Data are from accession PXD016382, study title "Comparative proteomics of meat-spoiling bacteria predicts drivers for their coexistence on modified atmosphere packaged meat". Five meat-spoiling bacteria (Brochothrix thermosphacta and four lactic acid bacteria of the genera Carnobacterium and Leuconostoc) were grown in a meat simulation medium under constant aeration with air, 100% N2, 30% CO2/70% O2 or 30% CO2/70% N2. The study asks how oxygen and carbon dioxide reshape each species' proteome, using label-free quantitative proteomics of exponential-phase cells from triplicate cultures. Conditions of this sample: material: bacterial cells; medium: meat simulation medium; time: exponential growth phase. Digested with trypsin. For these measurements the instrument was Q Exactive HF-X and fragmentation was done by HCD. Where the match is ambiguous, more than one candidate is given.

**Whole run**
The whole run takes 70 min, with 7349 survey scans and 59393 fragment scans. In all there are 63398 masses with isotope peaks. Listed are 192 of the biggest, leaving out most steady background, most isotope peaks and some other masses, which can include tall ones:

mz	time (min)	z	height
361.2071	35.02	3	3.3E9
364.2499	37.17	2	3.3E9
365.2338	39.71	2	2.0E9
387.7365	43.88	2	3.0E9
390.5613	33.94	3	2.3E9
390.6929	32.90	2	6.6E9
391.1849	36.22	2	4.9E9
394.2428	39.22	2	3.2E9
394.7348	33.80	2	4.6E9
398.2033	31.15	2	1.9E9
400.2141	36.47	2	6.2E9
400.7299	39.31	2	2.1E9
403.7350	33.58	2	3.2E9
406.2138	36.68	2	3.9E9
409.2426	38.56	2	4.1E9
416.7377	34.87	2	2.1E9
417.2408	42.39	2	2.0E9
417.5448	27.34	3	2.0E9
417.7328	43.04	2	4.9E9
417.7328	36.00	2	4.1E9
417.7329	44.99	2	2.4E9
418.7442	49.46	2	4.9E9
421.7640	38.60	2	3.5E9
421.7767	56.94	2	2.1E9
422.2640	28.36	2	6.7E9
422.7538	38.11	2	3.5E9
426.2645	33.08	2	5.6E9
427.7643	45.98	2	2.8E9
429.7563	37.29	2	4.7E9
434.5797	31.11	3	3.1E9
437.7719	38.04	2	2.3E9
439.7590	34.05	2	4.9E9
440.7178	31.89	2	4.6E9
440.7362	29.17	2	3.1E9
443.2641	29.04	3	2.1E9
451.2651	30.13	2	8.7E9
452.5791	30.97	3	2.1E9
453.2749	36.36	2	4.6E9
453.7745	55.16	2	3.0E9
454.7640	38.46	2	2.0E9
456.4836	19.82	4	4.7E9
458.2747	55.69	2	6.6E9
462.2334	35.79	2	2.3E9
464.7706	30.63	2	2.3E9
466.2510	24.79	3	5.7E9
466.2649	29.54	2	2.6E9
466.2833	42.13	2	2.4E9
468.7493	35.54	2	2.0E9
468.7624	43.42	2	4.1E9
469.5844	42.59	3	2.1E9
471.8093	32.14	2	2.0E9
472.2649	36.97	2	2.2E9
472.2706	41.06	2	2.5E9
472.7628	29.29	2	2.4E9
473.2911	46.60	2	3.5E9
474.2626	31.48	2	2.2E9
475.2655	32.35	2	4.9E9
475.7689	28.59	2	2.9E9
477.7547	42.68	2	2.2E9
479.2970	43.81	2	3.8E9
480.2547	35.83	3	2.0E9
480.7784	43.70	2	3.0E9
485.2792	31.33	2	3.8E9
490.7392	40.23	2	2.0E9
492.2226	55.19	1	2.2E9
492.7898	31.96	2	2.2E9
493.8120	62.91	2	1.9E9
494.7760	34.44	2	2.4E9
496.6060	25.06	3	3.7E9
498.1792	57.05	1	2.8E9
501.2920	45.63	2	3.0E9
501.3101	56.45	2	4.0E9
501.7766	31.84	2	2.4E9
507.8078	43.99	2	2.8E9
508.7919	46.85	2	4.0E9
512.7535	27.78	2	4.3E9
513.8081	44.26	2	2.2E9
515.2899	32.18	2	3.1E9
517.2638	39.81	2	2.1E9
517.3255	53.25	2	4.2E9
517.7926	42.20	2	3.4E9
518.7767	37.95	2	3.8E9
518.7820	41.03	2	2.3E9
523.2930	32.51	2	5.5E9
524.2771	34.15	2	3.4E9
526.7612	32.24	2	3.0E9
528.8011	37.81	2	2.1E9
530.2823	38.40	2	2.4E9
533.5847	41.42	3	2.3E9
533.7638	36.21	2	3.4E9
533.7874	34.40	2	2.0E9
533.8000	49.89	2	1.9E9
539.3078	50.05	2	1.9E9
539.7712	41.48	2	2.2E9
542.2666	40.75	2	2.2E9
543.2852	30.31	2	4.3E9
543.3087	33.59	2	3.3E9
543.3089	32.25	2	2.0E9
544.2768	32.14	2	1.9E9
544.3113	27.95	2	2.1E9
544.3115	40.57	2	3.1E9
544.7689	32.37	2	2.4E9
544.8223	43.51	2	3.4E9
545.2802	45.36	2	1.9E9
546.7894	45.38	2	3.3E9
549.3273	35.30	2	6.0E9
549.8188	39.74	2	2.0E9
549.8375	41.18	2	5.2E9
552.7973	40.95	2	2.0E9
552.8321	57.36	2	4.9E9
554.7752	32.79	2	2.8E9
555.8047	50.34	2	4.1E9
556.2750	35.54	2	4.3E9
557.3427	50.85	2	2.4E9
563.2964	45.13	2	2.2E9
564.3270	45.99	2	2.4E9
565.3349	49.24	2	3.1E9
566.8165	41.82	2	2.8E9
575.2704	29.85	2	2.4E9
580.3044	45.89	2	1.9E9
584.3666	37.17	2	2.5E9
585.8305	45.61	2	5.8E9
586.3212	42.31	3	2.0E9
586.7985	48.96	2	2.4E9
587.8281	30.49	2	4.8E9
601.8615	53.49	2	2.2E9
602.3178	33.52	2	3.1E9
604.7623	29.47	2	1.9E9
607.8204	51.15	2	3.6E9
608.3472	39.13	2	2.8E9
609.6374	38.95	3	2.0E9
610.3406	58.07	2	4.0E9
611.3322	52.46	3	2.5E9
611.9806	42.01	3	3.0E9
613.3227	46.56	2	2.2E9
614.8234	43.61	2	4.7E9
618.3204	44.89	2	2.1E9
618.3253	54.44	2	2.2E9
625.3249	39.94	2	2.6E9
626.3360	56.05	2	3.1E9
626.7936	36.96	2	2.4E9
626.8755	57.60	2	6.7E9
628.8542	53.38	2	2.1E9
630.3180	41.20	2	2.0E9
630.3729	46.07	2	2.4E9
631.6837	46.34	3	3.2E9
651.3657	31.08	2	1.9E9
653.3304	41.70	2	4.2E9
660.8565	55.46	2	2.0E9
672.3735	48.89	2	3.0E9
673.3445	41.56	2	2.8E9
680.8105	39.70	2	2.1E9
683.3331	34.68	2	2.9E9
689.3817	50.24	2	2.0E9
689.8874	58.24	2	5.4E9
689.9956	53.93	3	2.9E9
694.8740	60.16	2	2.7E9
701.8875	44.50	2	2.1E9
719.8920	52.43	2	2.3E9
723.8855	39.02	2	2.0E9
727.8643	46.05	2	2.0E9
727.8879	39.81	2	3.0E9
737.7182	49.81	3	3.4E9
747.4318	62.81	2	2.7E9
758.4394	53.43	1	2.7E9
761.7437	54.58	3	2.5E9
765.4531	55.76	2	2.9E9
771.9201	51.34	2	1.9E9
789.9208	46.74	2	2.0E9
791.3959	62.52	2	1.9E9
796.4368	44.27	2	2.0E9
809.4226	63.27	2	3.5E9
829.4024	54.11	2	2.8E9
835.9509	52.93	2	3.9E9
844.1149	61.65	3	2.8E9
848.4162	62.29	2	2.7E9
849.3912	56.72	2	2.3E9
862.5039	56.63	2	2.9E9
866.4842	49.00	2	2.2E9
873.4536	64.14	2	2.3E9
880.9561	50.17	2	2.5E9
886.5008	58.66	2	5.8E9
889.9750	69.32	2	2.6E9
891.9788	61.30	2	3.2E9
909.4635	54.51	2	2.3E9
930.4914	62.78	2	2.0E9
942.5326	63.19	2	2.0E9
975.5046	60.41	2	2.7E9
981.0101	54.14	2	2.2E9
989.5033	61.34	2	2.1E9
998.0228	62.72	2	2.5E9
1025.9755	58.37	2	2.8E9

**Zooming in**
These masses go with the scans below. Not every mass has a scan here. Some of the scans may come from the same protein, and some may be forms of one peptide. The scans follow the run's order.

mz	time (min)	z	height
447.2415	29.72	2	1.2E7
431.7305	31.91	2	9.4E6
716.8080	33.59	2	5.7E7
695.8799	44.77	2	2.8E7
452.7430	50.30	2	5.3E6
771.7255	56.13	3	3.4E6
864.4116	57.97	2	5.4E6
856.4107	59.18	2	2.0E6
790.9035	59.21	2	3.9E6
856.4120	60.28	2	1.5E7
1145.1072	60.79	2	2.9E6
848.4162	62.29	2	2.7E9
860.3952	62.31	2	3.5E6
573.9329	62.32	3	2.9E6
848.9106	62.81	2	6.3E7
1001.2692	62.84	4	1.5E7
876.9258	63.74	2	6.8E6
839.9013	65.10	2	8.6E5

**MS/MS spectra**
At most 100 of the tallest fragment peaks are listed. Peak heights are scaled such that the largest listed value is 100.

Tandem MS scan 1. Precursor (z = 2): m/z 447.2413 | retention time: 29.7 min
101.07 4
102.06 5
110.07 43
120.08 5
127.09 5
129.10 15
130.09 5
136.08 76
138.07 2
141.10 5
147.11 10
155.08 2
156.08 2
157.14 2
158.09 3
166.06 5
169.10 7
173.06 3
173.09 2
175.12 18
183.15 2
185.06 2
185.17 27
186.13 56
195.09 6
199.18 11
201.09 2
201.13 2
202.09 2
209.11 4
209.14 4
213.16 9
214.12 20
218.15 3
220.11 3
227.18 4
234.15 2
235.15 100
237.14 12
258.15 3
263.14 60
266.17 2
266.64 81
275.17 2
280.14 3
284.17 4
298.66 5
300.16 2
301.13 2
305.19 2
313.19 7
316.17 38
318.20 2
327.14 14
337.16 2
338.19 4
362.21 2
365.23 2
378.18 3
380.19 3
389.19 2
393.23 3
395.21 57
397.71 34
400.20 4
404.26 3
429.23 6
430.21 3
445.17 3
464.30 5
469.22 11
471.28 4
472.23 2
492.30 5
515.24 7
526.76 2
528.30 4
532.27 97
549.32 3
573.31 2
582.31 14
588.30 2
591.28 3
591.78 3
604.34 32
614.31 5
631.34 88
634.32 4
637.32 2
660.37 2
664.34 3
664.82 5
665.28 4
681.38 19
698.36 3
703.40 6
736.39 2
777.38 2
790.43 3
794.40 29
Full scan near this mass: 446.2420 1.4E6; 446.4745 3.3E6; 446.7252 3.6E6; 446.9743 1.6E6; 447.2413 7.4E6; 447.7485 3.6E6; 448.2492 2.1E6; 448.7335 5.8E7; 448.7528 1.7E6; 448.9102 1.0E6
Peaks accounted for:
235.15 a2
532.27 y4
631.34 y5
266.64 y4²⁺
136.08 Imm-Y
263.14 b2
395.21 y3
110.07 Imm-H
316.17 y5²⁺
397.71 y6²⁺
794.40 y6
175.12 y1
237.14 internal VH
515.24 y4-NH3
195.09 internal HG
614.31 y5-NH3
400.20 internal YVH
338.19 y2
209.14 internal VH-CO
158.09 y1-NH3
378.18 y3-NH3
362.21 b3
777.38 y6-NH3
389.19 y6-NH3²⁺
Rank 1: VYVHGYR [confident]
Protein: Phosphoketolase family protein (C122C_1576, A0A9Q3SWF7)

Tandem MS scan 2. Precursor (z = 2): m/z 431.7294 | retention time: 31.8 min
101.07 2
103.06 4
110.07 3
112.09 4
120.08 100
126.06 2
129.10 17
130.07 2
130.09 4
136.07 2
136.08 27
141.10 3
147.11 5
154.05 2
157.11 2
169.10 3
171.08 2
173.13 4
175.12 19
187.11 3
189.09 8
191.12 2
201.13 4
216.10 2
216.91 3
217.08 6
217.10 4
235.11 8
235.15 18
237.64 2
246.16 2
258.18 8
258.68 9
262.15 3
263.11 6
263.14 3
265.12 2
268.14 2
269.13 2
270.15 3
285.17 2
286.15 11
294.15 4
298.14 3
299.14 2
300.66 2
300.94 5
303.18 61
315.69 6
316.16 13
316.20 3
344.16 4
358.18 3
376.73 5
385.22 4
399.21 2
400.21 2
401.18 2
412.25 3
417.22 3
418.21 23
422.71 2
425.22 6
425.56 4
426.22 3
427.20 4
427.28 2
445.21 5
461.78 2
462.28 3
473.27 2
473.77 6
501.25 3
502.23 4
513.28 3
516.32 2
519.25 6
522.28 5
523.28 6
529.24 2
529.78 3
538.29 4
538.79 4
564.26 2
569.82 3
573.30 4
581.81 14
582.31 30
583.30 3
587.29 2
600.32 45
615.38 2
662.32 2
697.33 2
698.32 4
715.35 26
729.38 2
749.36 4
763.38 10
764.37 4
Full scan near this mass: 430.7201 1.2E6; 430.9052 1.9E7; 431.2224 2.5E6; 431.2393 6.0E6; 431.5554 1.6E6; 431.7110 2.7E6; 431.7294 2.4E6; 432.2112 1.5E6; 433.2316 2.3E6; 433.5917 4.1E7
Peaks accounted for:
600.32 y5
582.31 y5-H2O
136.08 Imm-Y
175.12 y1
235.15 a2
763.38 y6
112.09 Imm-R-NH3
385.22 y3
513.28 y4
263.14 b2
157.11 y1-H2O
101.07 Imm-Q
300.66 y5²⁺
Rank 1: VYSQLD(-h2o)R [fairly confident]
Protein: Phosphoketolase family protein (C122C_1576, A0A9Q3SWF7)

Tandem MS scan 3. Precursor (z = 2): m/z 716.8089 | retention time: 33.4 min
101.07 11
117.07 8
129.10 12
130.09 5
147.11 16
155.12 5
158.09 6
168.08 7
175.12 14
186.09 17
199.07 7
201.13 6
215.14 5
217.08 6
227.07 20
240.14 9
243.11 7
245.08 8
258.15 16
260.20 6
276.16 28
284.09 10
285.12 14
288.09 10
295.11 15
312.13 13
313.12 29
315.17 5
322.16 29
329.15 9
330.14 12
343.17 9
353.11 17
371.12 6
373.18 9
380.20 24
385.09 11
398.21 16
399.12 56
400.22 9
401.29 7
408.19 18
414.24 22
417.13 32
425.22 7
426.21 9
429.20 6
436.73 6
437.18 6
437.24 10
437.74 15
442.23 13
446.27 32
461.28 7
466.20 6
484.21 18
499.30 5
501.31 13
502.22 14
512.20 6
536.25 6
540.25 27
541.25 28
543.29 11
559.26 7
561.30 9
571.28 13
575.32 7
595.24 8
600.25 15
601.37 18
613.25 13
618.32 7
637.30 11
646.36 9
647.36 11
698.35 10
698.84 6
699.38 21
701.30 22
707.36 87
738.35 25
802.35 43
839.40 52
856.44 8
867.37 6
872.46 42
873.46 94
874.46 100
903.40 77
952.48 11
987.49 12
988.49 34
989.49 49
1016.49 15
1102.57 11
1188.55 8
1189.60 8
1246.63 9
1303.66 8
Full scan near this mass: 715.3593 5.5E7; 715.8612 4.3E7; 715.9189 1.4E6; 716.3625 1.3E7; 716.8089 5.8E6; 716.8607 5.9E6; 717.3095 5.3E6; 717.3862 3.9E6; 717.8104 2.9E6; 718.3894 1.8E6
Peaks accounted for:
903.40 y7
399.12 b4-H2O
839.40 y7-CH4SO
802.35 y6
417.13 b4
322.16 y2
738.35 y6-CH4SO
701.30 y5
227.07 b2-H2O
600.25 y4
1016.49 y8
175.12 y1
613.25 b6-H2O
637.30 y5-CH4SO
952.48 y8-CH4SO
288.09 internal DGD
284.09 b3-H2O
245.08 b2
437.18 y3
158.09 y1-NH3
512.20 b5-H2O
536.25 y4-CH4SO
217.08 a2
Rank 1: EDGDITTTYDM(ox)R [confident]
Protein: Phosphoketolase family protein (C122C_1576, A0A9Q3SWF7)
Looks chimeric with: QGGSIDPEANSNLK/2 at m/z 715.36, with y1 147.11, b2 186.09, b3 243.11, y2 260.20, b4 330.14, y4 461.28, y5 575.32, y6 646.36, y8 872.46, y9 987.49

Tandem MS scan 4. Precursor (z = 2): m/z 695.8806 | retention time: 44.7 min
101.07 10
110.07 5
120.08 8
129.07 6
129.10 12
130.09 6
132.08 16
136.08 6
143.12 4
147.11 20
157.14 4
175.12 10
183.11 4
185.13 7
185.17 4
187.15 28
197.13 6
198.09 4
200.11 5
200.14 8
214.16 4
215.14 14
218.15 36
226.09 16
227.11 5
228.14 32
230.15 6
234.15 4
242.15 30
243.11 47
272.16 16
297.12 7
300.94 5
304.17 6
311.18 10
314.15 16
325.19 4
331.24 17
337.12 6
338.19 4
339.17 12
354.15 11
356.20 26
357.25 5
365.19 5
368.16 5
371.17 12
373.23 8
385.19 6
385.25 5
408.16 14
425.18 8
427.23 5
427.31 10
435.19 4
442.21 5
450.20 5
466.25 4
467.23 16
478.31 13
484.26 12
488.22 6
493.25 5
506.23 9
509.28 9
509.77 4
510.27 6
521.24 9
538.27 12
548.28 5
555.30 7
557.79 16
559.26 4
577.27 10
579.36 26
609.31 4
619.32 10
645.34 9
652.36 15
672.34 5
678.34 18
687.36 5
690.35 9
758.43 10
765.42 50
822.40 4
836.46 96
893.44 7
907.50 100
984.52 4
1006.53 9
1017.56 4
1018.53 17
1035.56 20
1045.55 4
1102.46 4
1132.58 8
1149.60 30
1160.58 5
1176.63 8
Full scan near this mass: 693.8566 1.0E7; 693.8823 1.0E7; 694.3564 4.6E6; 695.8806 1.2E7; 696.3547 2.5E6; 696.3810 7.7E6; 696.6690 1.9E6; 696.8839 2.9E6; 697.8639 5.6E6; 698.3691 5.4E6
Peaks accounted for:
907.50 y9
836.46 y8
765.42 y7
243.11 internal NQ
218.15 y2
228.14 internal IN
1149.60 y11
242.15 b3
579.36 y5
356.20 b4
1035.56 y10
147.11 y1
331.24 y3
1018.53 y10-NH3
467.23 b5-NH3
314.15 internal NQA
478.31 y4
129.10 y1-H2O
538.27 b6-NH3
484.26 b5
339.17 b4-NH3
101.07 a2
509.28 y10-H2O²⁺
1132.58 y11-NH3
120.08 Imm-F
200.14 y2-H2O
555.30 b6
185.13 internal AI
385.19 internal NQAA
130.09 y1-NH3
129.07 b2
427.23 internal AINQ
200.11 internal QA
687.36 prec-NH3²⁺
466.25 b5-H2O
157.14 internal AI-CO
435.19 internal ADTF
609.31 b7-NH3
214.16 a3
338.19 b4-H2O
509.77 y10-NH3²⁺
Rank 1: GAINQAAADTFIAK [confident]
Protein: Phosphoketolase family protein (C122C_1576, A0A9Q3SWF7)

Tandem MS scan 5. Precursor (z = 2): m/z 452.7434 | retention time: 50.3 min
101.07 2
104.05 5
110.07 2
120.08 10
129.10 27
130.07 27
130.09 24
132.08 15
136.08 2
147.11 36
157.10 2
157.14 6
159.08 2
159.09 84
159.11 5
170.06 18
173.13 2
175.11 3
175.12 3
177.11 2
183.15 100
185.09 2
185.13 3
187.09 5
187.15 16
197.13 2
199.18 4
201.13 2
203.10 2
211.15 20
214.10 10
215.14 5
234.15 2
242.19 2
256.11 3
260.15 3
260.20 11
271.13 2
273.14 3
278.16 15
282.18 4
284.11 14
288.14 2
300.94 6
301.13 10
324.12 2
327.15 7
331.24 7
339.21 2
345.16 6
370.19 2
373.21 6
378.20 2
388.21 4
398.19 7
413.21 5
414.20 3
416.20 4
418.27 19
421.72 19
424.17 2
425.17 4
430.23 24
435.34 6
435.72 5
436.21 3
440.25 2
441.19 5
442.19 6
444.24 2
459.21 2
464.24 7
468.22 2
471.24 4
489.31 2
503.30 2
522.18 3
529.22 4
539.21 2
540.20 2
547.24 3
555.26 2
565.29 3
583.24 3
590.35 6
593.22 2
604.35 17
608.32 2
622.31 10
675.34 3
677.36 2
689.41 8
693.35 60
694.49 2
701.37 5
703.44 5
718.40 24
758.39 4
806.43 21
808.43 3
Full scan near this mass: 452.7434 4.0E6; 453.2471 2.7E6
Peaks accounted for:
159.09 Imm-W
147.11 y1
129.10 y1-H2O
130.09 y1-NH3
718.40 y6
418.27 y4
604.35 y5
284.11 b2-NH3
260.20 y2
301.13 b2
331.24 y3
327.15 internal WSA-H2O
345.16 internal WSA
701.37 y6-NH3
273.14 a2
459.21 internal NWSA
201.13 y4-NH3²⁺
242.19 y2-H2O
Rank 1: WNWSALK [confident]
Protein: Phosphoketolase family protein (C122C_1576, A0A9Q3SWF7)

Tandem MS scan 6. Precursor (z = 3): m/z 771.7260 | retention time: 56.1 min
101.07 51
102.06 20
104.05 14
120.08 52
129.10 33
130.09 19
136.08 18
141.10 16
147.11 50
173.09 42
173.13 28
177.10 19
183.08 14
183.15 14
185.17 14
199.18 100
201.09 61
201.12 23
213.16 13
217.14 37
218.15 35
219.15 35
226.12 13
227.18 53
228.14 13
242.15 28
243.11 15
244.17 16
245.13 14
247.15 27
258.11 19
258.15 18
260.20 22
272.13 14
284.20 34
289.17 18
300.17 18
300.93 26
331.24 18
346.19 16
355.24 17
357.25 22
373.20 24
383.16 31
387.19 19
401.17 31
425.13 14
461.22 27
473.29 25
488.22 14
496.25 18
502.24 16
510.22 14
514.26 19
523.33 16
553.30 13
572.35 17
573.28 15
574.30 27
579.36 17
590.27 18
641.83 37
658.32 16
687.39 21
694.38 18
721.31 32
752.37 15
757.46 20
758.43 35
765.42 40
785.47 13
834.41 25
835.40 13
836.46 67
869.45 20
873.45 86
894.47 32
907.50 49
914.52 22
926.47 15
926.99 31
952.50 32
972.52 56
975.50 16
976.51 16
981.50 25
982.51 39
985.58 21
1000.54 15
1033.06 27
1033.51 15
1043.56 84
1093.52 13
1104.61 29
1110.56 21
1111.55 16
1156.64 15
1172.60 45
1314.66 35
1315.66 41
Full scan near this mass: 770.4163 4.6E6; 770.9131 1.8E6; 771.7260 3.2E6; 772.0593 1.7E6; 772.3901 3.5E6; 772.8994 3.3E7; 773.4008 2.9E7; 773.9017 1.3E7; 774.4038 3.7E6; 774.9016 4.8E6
Against scan 4, the neutral mass is about 922.41 Da heavier. The peaks in common include that scan's y1, y2, y3, y5, y7, y8 and y9.
Peaks accounted for:
836.46 y8
201.09 b2
120.08 Imm-F
101.07 Imm-Q
147.11 y1
907.50 y9
173.09 a2
765.42 y7
218.15 y2
129.10 y1-H2O
242.15 internal GAI
201.12 y2-NH3
102.06 a1
130.09 y1-NH3
331.24 y3
579.36 y5
243.11 internal ANG
272.13 b3
425.13 b4
183.08 b2-H2O
Rank 1: EAAEILSANGAINQAAADTFIAK and an aluminium ion in place of three protons (+23.958 Da), position not fixed by the fragments [fairly confident]
Protein: Phosphoketolase family protein (C122C_1576, A0A9Q3SWF7)

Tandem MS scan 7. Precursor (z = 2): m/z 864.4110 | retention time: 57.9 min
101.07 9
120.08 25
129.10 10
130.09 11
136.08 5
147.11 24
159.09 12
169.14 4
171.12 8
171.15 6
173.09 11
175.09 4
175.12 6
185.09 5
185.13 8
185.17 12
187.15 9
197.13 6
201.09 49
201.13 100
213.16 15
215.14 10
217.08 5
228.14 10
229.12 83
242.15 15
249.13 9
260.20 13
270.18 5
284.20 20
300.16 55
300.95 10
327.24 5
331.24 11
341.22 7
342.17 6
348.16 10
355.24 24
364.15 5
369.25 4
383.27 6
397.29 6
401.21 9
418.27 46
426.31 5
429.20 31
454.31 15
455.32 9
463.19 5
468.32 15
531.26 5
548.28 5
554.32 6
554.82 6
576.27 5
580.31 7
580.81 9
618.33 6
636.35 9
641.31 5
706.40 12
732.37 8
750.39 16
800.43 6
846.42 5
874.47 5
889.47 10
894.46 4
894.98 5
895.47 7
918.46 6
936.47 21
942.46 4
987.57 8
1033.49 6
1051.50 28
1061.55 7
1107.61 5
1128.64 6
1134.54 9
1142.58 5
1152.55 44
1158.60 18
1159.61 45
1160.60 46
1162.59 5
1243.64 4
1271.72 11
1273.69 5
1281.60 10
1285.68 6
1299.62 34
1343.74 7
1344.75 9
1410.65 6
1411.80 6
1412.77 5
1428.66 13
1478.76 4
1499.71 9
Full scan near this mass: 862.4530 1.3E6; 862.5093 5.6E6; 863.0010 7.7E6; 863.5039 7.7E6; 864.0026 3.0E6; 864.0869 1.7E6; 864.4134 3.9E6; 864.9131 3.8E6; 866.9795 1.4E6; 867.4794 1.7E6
Against scan 5, this peptide measures about 823.34 Da heavier. The peaks in common include that scan's y1, y2, y3 and y4.
Peaks accounted for:
201.13 a2
229.12 b2
300.16 b3
201.09 internal AE
418.27 y4
1152.55 y9
1299.62 y10
429.20 b4
1051.50 y8
120.08 Imm-F
147.11 y1
936.47 y7
750.39 y6
260.20 y2
1428.66 y11
159.09 Imm-W
173.09 internal AE-CO
331.24 y3
130.09 y1-NH3
348.16 internal AEF
129.10 y1-H2O
1281.60 y10-H2O
401.21 a4
249.13 internal FT
1134.54 y9-H2O
1499.71 y12
636.35 y5
185.13 internal IA
732.37 y6-H2O
1033.49 y8-H2O
918.46 y7-H2O
1410.65 y11-H2O
618.33 y5-H2O
217.08 internal TD
641.31 y10-H2O²⁺
576.27 b5
548.28 a5
364.15 internal FTD
Rank 1: DIAEFTDWNW(diox)SALK [fairly confident]
Protein: Phosphoketolase family protein (C122C_1576, A0A9Q3SWF7)

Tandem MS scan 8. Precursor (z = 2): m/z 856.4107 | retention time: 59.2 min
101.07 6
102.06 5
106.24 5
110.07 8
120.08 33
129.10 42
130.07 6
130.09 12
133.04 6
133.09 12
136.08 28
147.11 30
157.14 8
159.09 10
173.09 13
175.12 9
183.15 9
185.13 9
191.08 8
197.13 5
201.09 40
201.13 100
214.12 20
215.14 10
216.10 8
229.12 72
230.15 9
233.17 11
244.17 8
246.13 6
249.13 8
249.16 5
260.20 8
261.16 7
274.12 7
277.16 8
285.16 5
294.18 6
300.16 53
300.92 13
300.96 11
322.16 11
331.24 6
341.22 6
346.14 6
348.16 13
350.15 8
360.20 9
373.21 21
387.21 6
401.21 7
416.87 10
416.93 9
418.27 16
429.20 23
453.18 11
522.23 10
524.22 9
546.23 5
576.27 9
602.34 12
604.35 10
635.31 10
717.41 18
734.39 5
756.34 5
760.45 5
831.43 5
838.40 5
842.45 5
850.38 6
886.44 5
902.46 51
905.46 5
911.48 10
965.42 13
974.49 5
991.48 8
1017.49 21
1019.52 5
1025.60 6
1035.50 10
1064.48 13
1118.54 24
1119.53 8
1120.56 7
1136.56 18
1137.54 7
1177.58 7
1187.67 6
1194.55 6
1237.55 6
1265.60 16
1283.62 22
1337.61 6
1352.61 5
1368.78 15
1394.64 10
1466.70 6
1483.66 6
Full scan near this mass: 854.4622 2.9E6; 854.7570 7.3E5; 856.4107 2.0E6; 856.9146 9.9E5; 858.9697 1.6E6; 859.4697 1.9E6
Peaks accounted for:
201.13 a2
229.12 b2
300.16 b3
902.46 y7-H2O
129.10 y1-H2O
201.09 internal AE
120.08 Imm-F
147.11 y1
1118.54 y9-H2O
429.20 b4
1283.62 y10
1017.49 y8-H2O
1136.56 y9
418.27 y4
1265.60 y10-H2O
173.09 internal AE-CO
348.16 internal AEF
130.09 y1-NH3
602.34 y5-H2O
1035.50 y8
1394.64 y11-H2O
159.09 Imm-W
576.27 b5
185.13 internal IA
1119.53 y9-NH3
260.20 y2
157.14 internal IA-CO
249.13 internal FT
401.21 a4
331.24 y3
102.06 Imm-E
734.39 y6
Rank 1: DIAEFTDWNW(ox)SALK [tentative]; alternatively DIAEFTDW(ox)NWSALK [doubtful]
Too few site-determining ions to place the modification firmly.
Protein: Phosphoketolase family protein (C122C_1576, A0A9Q3SWF7), if the peptide is right

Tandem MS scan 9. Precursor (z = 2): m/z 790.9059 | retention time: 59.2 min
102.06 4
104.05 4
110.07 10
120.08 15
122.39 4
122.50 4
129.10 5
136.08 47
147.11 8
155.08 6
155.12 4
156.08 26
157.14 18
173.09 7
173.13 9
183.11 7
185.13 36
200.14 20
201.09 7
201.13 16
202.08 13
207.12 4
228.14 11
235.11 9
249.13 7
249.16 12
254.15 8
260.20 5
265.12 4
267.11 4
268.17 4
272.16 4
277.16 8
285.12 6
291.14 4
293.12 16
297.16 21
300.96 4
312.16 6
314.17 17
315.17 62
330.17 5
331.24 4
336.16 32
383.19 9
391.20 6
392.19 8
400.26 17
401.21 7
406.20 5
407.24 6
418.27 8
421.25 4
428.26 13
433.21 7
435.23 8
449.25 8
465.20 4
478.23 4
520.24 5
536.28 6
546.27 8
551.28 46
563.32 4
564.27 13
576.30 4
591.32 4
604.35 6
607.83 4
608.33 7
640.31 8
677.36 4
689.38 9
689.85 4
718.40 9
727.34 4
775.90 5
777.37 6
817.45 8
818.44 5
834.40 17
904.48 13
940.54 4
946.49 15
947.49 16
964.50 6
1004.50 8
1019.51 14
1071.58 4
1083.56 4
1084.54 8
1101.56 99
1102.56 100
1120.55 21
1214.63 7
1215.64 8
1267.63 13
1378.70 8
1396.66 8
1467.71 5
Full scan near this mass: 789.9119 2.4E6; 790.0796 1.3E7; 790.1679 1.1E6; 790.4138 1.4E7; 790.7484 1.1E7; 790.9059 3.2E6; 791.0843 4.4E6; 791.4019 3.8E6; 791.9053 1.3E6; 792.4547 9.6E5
Relative to scan 5, the neutral mass is about 676.32 Da heavier. The peaks in common include that scan's y1, y2, y3, y4, y5 and y6.
Peaks accounted for:
185.13 b2
1120.55 y9
157.14 a2
400.26 y4-H2O
314.17 b3
120.08 Imm-F
1019.51 y8
1267.63 y10
904.48 y7
718.40 y6
418.27 y4
1396.66 y11
147.11 y1
604.35 y5
129.10 y1-H2O
1467.71 y12
260.20 y2
102.06 Imm-E
331.24 y3
Rank 1: IAEFTDWNWSALK [confident]
Protein: Phosphoketolase family protein (C122C_1576, A0A9Q3SWF7)

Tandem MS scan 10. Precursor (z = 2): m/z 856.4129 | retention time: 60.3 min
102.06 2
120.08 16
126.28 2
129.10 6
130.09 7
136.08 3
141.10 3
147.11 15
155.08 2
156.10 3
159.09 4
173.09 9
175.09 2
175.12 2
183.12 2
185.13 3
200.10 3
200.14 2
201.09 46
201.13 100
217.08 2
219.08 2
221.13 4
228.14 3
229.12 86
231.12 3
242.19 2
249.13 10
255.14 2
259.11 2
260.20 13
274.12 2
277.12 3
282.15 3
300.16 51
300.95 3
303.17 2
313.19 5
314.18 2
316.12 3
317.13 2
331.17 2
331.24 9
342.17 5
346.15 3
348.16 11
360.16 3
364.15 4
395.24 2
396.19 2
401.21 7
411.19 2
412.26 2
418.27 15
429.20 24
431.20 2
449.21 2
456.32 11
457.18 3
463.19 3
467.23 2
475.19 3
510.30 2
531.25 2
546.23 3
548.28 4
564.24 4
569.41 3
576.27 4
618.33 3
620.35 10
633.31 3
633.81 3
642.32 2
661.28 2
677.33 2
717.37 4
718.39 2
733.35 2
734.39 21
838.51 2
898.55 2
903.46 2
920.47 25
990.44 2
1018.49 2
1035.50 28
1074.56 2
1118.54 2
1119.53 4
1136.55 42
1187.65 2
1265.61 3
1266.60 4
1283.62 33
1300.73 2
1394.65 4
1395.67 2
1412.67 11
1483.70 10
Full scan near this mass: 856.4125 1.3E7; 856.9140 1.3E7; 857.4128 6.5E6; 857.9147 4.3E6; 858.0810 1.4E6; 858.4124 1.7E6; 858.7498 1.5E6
Relative to scan 7, this peptide measures about 16.00 Da lighter. Shared peaks include scan 7's b2, b3, b4, b5, y1, y2, y3 and y4. Moved by the same mass: that scan's y5 to 620.35, y6 to 734.39, y7 to 920.47, y8 to 1035.50, y9 to 1136.55.
Peaks accounted for:
201.13 a2
229.12 b2
300.16 b3
201.09 internal AE
1136.55 y9
1283.62 y10
1035.50 y8
920.47 y7
429.20 b4
734.39 y6
120.08 Imm-F
418.27 y4
147.11 y1
260.20 y2
348.16 internal AEF
1412.67 y11
620.35 y5
1483.70 y12
249.13 internal FT
331.24 y3
173.09 internal AE-CO
130.09 y1-NH3
401.21 a4
129.10 y1-H2O
364.15 internal FTD
159.09 Imm-W
576.27 b5
1266.60 y10-NH3
1119.53 y9-NH3
221.13 internal FT-CO
548.28 a5
717.37 y6-NH3
1394.65 y11-H2O
633.81 y10-NH3²⁺
231.12 internal FT-H2O
282.15 b3-H2O
633.31 y10-H2O²⁺
1265.61 y10-H2O
277.12 internal EF
185.13 internal IA
346.15 internal FTD-H2O
677.33 b6
317.13 internal NW(ox)
102.06 Imm-E
642.32 y10²⁺
733.35 y12-H2O²⁺
259.11 internal EF-H2O
1118.54 y9-H2O
449.21 internal AEFT
217.08 internal TD
411.19 b4-H2O
242.19 y2-H2O
314.18 internal IAE
Rank 1: DIAEFTDWNW(ox)SALK [fairly confident]
Protein: Phosphoketolase family protein (C122C_1576, A0A9Q3SWF7)

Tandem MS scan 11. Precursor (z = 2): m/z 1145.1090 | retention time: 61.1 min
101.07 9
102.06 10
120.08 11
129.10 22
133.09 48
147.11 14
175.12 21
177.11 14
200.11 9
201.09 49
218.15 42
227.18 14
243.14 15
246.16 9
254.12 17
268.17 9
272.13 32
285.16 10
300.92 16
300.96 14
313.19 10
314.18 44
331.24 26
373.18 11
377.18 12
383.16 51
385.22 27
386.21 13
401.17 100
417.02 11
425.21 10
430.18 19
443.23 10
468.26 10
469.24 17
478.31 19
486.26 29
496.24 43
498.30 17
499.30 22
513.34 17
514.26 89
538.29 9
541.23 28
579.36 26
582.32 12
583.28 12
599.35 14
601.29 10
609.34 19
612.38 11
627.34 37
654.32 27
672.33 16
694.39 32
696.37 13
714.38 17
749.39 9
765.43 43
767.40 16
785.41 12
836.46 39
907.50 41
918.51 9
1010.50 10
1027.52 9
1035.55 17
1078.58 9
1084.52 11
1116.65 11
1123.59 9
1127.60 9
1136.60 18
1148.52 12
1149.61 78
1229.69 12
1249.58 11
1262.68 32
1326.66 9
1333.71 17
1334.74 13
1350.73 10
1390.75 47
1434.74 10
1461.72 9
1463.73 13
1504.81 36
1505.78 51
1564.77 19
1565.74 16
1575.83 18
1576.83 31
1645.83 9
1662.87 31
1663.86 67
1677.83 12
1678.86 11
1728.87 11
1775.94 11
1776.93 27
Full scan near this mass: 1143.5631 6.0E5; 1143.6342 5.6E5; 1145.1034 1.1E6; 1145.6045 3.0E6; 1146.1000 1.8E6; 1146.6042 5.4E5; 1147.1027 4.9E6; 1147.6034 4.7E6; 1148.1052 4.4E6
Against scan 6, this peptide measures about 23.95 Da lighter. Shared peaks include scan 6's b3, y1, y2, y3, y5, y7, y8 and y9. Shifted by that mass: scan 6's b4 to 401.17.
Peaks accounted for:
401.17 b4
514.26 b5
1149.61 y11
383.16 b4-H2O
201.09 b2
1390.75 y14
314.18 internal AEI
496.24 b5-H2O
765.43 y7
218.15 y2
907.50 y9
836.46 y8
627.34 b6
1504.81 y15
694.39 y6
1262.68 y12
272.13 b3
1662.87 y17
1576.83 y16+i
486.26 a5
385.22 internal AAEI
579.36 y5
331.24 y3
129.10 y1-H2O
478.31 y4
609.34 b6-H2O
1136.60 prec-NH3²⁺
1575.83 y16
1035.55 y10
254.12 b3-H2O
714.38 b7
767.40 b8-H2O
243.14 internal EI
599.35 a6
227.18 internal IL
147.11 y1
696.37 b7-H2O
785.41 b8
1775.94 y18
120.08 Imm-F
373.18 a4
102.06 a1
1010.50 b11-NH3
101.07 Imm-Q
1027.52 b11
200.11 internal QA
1645.83 y17-NH3
1123.59 b12-NH3
Rank 1: EAAEILSANGAINQAAADTFIAK [confident]
Protein: Phosphoketolase family protein (C122C_1576, A0A9Q3SWF7)

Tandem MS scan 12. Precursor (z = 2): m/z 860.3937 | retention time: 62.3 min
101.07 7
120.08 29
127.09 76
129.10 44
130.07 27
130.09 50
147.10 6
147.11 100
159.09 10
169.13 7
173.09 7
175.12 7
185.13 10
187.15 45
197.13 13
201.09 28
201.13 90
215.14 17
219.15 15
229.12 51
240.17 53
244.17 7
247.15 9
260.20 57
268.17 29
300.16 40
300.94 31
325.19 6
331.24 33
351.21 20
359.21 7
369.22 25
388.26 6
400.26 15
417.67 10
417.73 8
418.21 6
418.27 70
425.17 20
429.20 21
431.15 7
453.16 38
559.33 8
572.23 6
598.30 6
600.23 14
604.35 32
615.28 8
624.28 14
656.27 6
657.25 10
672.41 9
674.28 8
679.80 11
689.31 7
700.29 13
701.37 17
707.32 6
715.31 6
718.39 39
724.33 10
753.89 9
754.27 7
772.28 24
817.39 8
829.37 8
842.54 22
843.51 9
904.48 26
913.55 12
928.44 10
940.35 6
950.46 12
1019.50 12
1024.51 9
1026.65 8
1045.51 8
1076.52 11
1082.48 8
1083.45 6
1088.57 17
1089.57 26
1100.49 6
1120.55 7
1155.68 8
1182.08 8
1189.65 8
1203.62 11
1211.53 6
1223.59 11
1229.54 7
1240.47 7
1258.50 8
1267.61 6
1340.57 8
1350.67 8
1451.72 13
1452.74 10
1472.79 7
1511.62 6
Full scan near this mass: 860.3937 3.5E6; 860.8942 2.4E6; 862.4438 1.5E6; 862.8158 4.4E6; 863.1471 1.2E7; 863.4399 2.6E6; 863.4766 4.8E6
Compared with scan 10, this peptide measures about 7.96 Da heavier. The peaks in common include scan 10's b2, b3, y1, y2, y3 and y4.
Peaks accounted for:
147.11 y1
201.13 a2
418.27 y4
260.20 y2
229.12 b2
130.09 y1-NH3
129.10 y1-H2O
300.16 b3
718.39 y6
453.16 b4
331.24 y3
604.35 y5
120.08 Imm-F
904.48 y7
425.17 a4
701.37 y6-NH3
400.26 y4-H2O
600.23 b5
1019.50 y8
159.09 Imm-W
185.13 internal IA
1120.55 y9
572.23 a5
1267.61 y10
Rank 1: DIAEFTDWNWSALK with an aluminium ion in place of three protons (+23.958 Da) (unlocalised) [fairly confident]
Protein: Phosphoketolase family protein (C122C_1576, A0A9Q3SWF7)

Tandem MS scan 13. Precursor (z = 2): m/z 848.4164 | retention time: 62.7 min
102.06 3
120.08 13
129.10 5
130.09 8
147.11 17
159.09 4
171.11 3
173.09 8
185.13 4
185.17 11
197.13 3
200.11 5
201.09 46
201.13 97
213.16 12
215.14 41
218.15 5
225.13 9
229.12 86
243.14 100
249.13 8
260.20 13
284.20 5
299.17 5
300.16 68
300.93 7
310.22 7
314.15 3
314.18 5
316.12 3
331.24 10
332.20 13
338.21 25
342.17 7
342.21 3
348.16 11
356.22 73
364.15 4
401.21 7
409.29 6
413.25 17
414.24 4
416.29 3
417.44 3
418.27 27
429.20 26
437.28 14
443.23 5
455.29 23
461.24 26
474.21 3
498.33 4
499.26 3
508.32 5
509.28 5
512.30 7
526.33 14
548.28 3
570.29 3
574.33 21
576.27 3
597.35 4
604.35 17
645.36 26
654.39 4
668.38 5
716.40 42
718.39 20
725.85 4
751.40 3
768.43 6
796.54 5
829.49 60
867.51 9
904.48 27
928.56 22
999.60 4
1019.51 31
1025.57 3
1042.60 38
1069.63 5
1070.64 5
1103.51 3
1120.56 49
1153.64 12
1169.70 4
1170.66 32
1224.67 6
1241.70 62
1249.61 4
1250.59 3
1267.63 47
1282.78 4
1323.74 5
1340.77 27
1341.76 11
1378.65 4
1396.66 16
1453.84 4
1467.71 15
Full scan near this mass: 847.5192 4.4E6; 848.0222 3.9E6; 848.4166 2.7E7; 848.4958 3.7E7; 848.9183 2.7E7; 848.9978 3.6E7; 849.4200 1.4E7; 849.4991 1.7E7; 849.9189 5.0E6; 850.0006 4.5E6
Compared with scan 10, this peptide measures about 15.99 Da lighter. Shared peaks include scan 10's b2, b3, b4, b5, y1, y2, y3 and y4. Shifted by that mass: that scan's y5 to 604.35, y6 to 718.39, y7 to 904.48, y8 to 1019.51, y9 to 1120.56.
Peaks accounted for:
201.13 a2
229.12 b2
300.16 b3
1120.56 y9
1267.63 y10
1019.51 y8
904.48 y7
418.27 y4
429.20 b4
718.39 y6
604.35 y5
147.11 y1
1396.66 y11
1467.71 y12
120.08 Imm-F
260.20 y2
348.16 internal AEF
331.24 y3
130.09 y1-NH3
401.21 a4
129.10 y1-H2O
314.18 internal IAE
1249.61 y10-H2O
159.09 Imm-W
364.15 internal FTD
725.85 y12-NH3²⁺
1378.65 y11-H2O
548.28 a5
102.06 Imm-E
576.27 b5
1250.59 y10-NH3
Rank 1: DIAEFTDWNWSALK [confident]
Protein: Phosphoketolase family protein (C122C_1576, A0A9Q3SWF7)
Looks chimeric with: IDAILVASDPLAVGVLK/2 at m/z 847.52, with y4 416.29, b5 526.33, y8 796.54, y11 1069.63

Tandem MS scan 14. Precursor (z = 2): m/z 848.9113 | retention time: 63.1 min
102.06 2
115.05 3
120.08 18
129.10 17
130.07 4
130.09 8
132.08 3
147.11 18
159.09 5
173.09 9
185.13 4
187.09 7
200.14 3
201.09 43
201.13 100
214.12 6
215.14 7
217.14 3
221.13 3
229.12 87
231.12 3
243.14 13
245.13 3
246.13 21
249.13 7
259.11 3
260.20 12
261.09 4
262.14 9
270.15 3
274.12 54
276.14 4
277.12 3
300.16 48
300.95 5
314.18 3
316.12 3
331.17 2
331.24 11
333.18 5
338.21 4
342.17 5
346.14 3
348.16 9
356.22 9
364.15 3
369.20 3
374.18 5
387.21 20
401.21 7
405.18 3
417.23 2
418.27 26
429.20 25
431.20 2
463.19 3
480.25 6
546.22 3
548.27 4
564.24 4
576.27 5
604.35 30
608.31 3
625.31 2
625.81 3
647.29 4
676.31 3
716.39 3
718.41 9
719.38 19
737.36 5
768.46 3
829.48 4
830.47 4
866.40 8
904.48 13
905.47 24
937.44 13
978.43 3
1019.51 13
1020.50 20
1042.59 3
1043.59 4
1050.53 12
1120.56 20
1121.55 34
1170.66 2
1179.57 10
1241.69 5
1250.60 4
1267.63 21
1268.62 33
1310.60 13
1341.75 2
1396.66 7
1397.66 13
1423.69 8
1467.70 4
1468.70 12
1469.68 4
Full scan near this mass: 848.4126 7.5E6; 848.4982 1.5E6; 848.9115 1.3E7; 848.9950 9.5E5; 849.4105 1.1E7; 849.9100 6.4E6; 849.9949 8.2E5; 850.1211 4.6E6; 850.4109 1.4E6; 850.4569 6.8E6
Compared with scan 13, the neutral mass is about 0.99 Da heavier. Shared peaks include that scan's b3, b4, b5, y1, y2, y3, y4 and y5. Moved by the same mass: that scan's y6 to 719.38, y7 to 905.47, y8 to 1020.50, y9 to 1121.55, y10 to 1268.62.
Peaks accounted for:
201.13 a2
229.12 b2
274.12 internal WS
300.16 b3
201.09 internal AE
1121.55 y9
1268.62 y10
604.35 y5
418.27 y4
429.20 b4
905.47 y7
246.13 internal WS-CO
1020.50 y8
719.38 y6
147.11 y1
120.08 Imm-F
129.10 y1-H2O
1397.66 y11
260.20 y2
1468.70 y12
331.24 y3
348.16 internal AEF
173.09 internal AE-CO
130.09 y1-NH3
249.13 internal FT
401.21 a4
159.09 Imm-W
576.27 b5
1250.60 y10-H2O
185.13 internal IA
221.13 internal FT-CO
364.15 internal FTD
314.18 internal IAE
346.14 internal FTD-H2O
978.43 b8
625.81 y10-H2O²⁺
231.12 internal FT-H2O
259.11 internal EF-H2O
277.12 internal EF
102.06 Imm-E
Rank 1: DIAEFTDWN(deam)WSALK [leaning]; alternatively DIAEFTDWNWSALK as its M+1 isotope [doubtful]
Either deamidation, or the instrument picked a heavier isotope.
Protein: Phosphoketolase family protein (C122C_1576, A0A9Q3SWF7)

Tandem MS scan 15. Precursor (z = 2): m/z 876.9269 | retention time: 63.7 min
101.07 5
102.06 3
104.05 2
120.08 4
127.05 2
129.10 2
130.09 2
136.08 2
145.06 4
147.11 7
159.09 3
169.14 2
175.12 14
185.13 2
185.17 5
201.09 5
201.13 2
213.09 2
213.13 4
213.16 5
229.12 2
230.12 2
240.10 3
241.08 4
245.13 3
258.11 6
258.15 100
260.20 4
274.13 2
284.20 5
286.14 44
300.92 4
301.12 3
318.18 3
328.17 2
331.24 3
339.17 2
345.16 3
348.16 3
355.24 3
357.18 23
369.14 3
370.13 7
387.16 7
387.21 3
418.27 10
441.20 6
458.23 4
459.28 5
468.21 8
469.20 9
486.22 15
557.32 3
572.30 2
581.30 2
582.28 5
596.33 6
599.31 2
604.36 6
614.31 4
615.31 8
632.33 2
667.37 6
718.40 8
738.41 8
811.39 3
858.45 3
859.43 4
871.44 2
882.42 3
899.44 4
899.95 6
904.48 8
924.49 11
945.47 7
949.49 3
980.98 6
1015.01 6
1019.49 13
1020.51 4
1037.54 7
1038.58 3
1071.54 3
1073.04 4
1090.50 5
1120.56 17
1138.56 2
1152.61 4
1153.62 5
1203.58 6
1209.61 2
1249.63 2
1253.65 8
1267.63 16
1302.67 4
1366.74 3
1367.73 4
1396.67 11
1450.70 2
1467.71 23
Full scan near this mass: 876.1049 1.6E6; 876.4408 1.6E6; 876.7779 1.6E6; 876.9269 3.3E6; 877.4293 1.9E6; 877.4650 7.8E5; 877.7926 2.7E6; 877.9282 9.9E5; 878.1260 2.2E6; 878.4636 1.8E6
Peaks accounted for:
258.15 a2
286.14 b2
1467.71 y12
357.18 b3
1120.56 y9
1267.63 y10
486.22 b4
1396.67 y11
418.27 y4
904.48 y7
718.40 y6
468.21 b4-H2O
147.11 y1
604.36 y5
201.09 internal AE
120.08 Imm-F
145.06 a1
260.20 y2
458.23 a4
331.24 y3
159.09 Imm-W
345.16 internal WSA
102.06 Imm-E
348.16 internal AEF
129.10 y1-H2O
339.17 b3-H2O
130.09 y1-NH3
185.13 internal IA
Rank 1: D(cam)IAEFTDWNWSALK [doubtful]; alternatively (cam)-DIAEFTDWNWSALK [doubtful]
Too few site-determining ions to place the modification firmly.
Protein: Phosphoketolase family protein (C122C_1576, A0A9Q3SWF7), if the peptide is right

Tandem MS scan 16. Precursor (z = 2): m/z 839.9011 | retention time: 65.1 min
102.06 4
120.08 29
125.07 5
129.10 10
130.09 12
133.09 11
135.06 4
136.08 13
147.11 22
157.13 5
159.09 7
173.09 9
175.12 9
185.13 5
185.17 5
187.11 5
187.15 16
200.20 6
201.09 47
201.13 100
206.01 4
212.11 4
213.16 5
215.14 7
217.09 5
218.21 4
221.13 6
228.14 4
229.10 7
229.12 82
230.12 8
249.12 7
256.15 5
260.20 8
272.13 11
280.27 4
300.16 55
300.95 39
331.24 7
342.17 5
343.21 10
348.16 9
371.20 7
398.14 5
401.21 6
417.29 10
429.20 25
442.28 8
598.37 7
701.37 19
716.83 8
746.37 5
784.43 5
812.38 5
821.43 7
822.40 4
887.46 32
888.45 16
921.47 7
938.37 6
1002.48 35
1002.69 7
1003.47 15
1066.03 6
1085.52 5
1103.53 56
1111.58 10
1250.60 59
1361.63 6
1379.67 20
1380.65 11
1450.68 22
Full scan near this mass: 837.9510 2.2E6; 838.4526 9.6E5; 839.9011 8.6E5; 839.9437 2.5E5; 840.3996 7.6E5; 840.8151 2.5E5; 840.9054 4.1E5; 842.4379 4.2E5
Relative to scan 13, this peptide measures about 17.03 Da lighter. Shared peaks include scan 13's b2, b3, b4, y1, y2 and y3. Shifted by that mass: scan 13's y6 to 701.37, y7 to 887.46, y8 to 1002.48, y9 to 1103.53, y10 to 1250.60.
Peaks accounted for:
201.13 a2
229.12 b2
1250.60 y10
1103.53 y9
300.16 b3
201.09 internal AE
1002.48 y8
887.46 y7
120.08 Imm-F
429.20 b4
1450.68 y12
147.11 y1
701.37 y6
130.09 y1-NH3
129.10 y1-H2O
173.09 internal AE-CO
348.16 internal AEF
260.20 y2
331.24 y3
159.09 Imm-W
249.12 internal FT
401.21 a4
1361.63 y11-H2O
221.13 internal FT-CO
157.13 internal IA-CO
1085.52 y9-H2O
185.13 internal IA
217.09 internal TD
102.06 Imm-E
Rank 1: DIAEFTDWN(-nh3)WSALK [leaning]
Protein: Phosphoketolase family protein (C122C_1576, A0A9Q3SWF7), if the peptide is right

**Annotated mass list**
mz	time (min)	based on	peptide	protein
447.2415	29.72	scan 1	VYVHGYR	Phosphoketolase family protein (A0A9Q3SWF7)
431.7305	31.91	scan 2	VYSQLD(-h2o)R	Phosphoketolase family protein (A0A9Q3SWF7)
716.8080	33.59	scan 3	EDGDITTTYDM(ox)R	Phosphoketolase family protein (A0A9Q3SWF7)
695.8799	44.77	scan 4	GAINQAAADTFIAK	Phosphoketolase family protein (A0A9Q3SWF7)
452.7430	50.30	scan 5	WNWSALK	Phosphoketolase family protein (A0A9Q3SWF7)
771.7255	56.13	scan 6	EAAEILSANGAINQAAADTFIAK plus an aluminium ion in place of three protons (+23.958 Da), site not determined	Phosphoketolase family protein (A0A9Q3SWF7)
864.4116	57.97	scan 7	DIAEFTDWNW(diox)SALK	Phosphoketolase family protein (A0A9Q3SWF7)
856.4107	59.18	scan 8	DIAEFTDWNW(ox)SALK (only a guess)	Phosphoketolase family protein (A0A9Q3SWF7), if the peptide is right
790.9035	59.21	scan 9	IAEFTDWNWSALK	Phosphoketolase family protein (A0A9Q3SWF7)
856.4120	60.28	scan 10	DIAEFTDWNW(ox)SALK	Phosphoketolase family protein (A0A9Q3SWF7)
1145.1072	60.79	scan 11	EAAEILSANGAINQAAADTFIAK	Phosphoketolase family protein (A0A9Q3SWF7)
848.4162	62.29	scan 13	DIAEFTDWNWSALK	Phosphoketolase family protein (A0A9Q3SWF7)
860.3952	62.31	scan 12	DIAEFTDWNWSALK + an aluminium ion in place of three protons (+23.958 Da) (site open)	Phosphoketolase family protein (A0A9Q3SWF7)
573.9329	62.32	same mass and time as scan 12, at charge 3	DIAEFTDWNWSALK with an aluminium ion in place of three protons (+23.958 Da) (unlocalised)	Phosphoketolase family protein (A0A9Q3SWF7)
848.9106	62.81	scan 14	DIAEFTDWN(deam)WSALK (uncertain)	Phosphoketolase family protein (A0A9Q3SWF7)
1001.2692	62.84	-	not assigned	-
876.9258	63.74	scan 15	D(cam)IAEFTDWNWSALK (only a guess)	Phosphoketolase family protein (A0A9Q3SWF7), if the peptide is right
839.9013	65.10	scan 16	DIAEFTDWN(-nh3)WSALK (uncertain)	Phosphoketolase family protein (A0A9Q3SWF7), if the peptide is right

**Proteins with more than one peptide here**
- Scans 1, 2, 3, 4, 5, 6, 7, 9, 10, 11, 12, 13 and 14: 8 peptides of Phosphoketolase family protein (C122C_1576, A0A9Q3SWF7). These scans cover residues 733-758, 764-786 and 804-817 of its 817 residues. Scans 8, 15 and 16 may belong here too.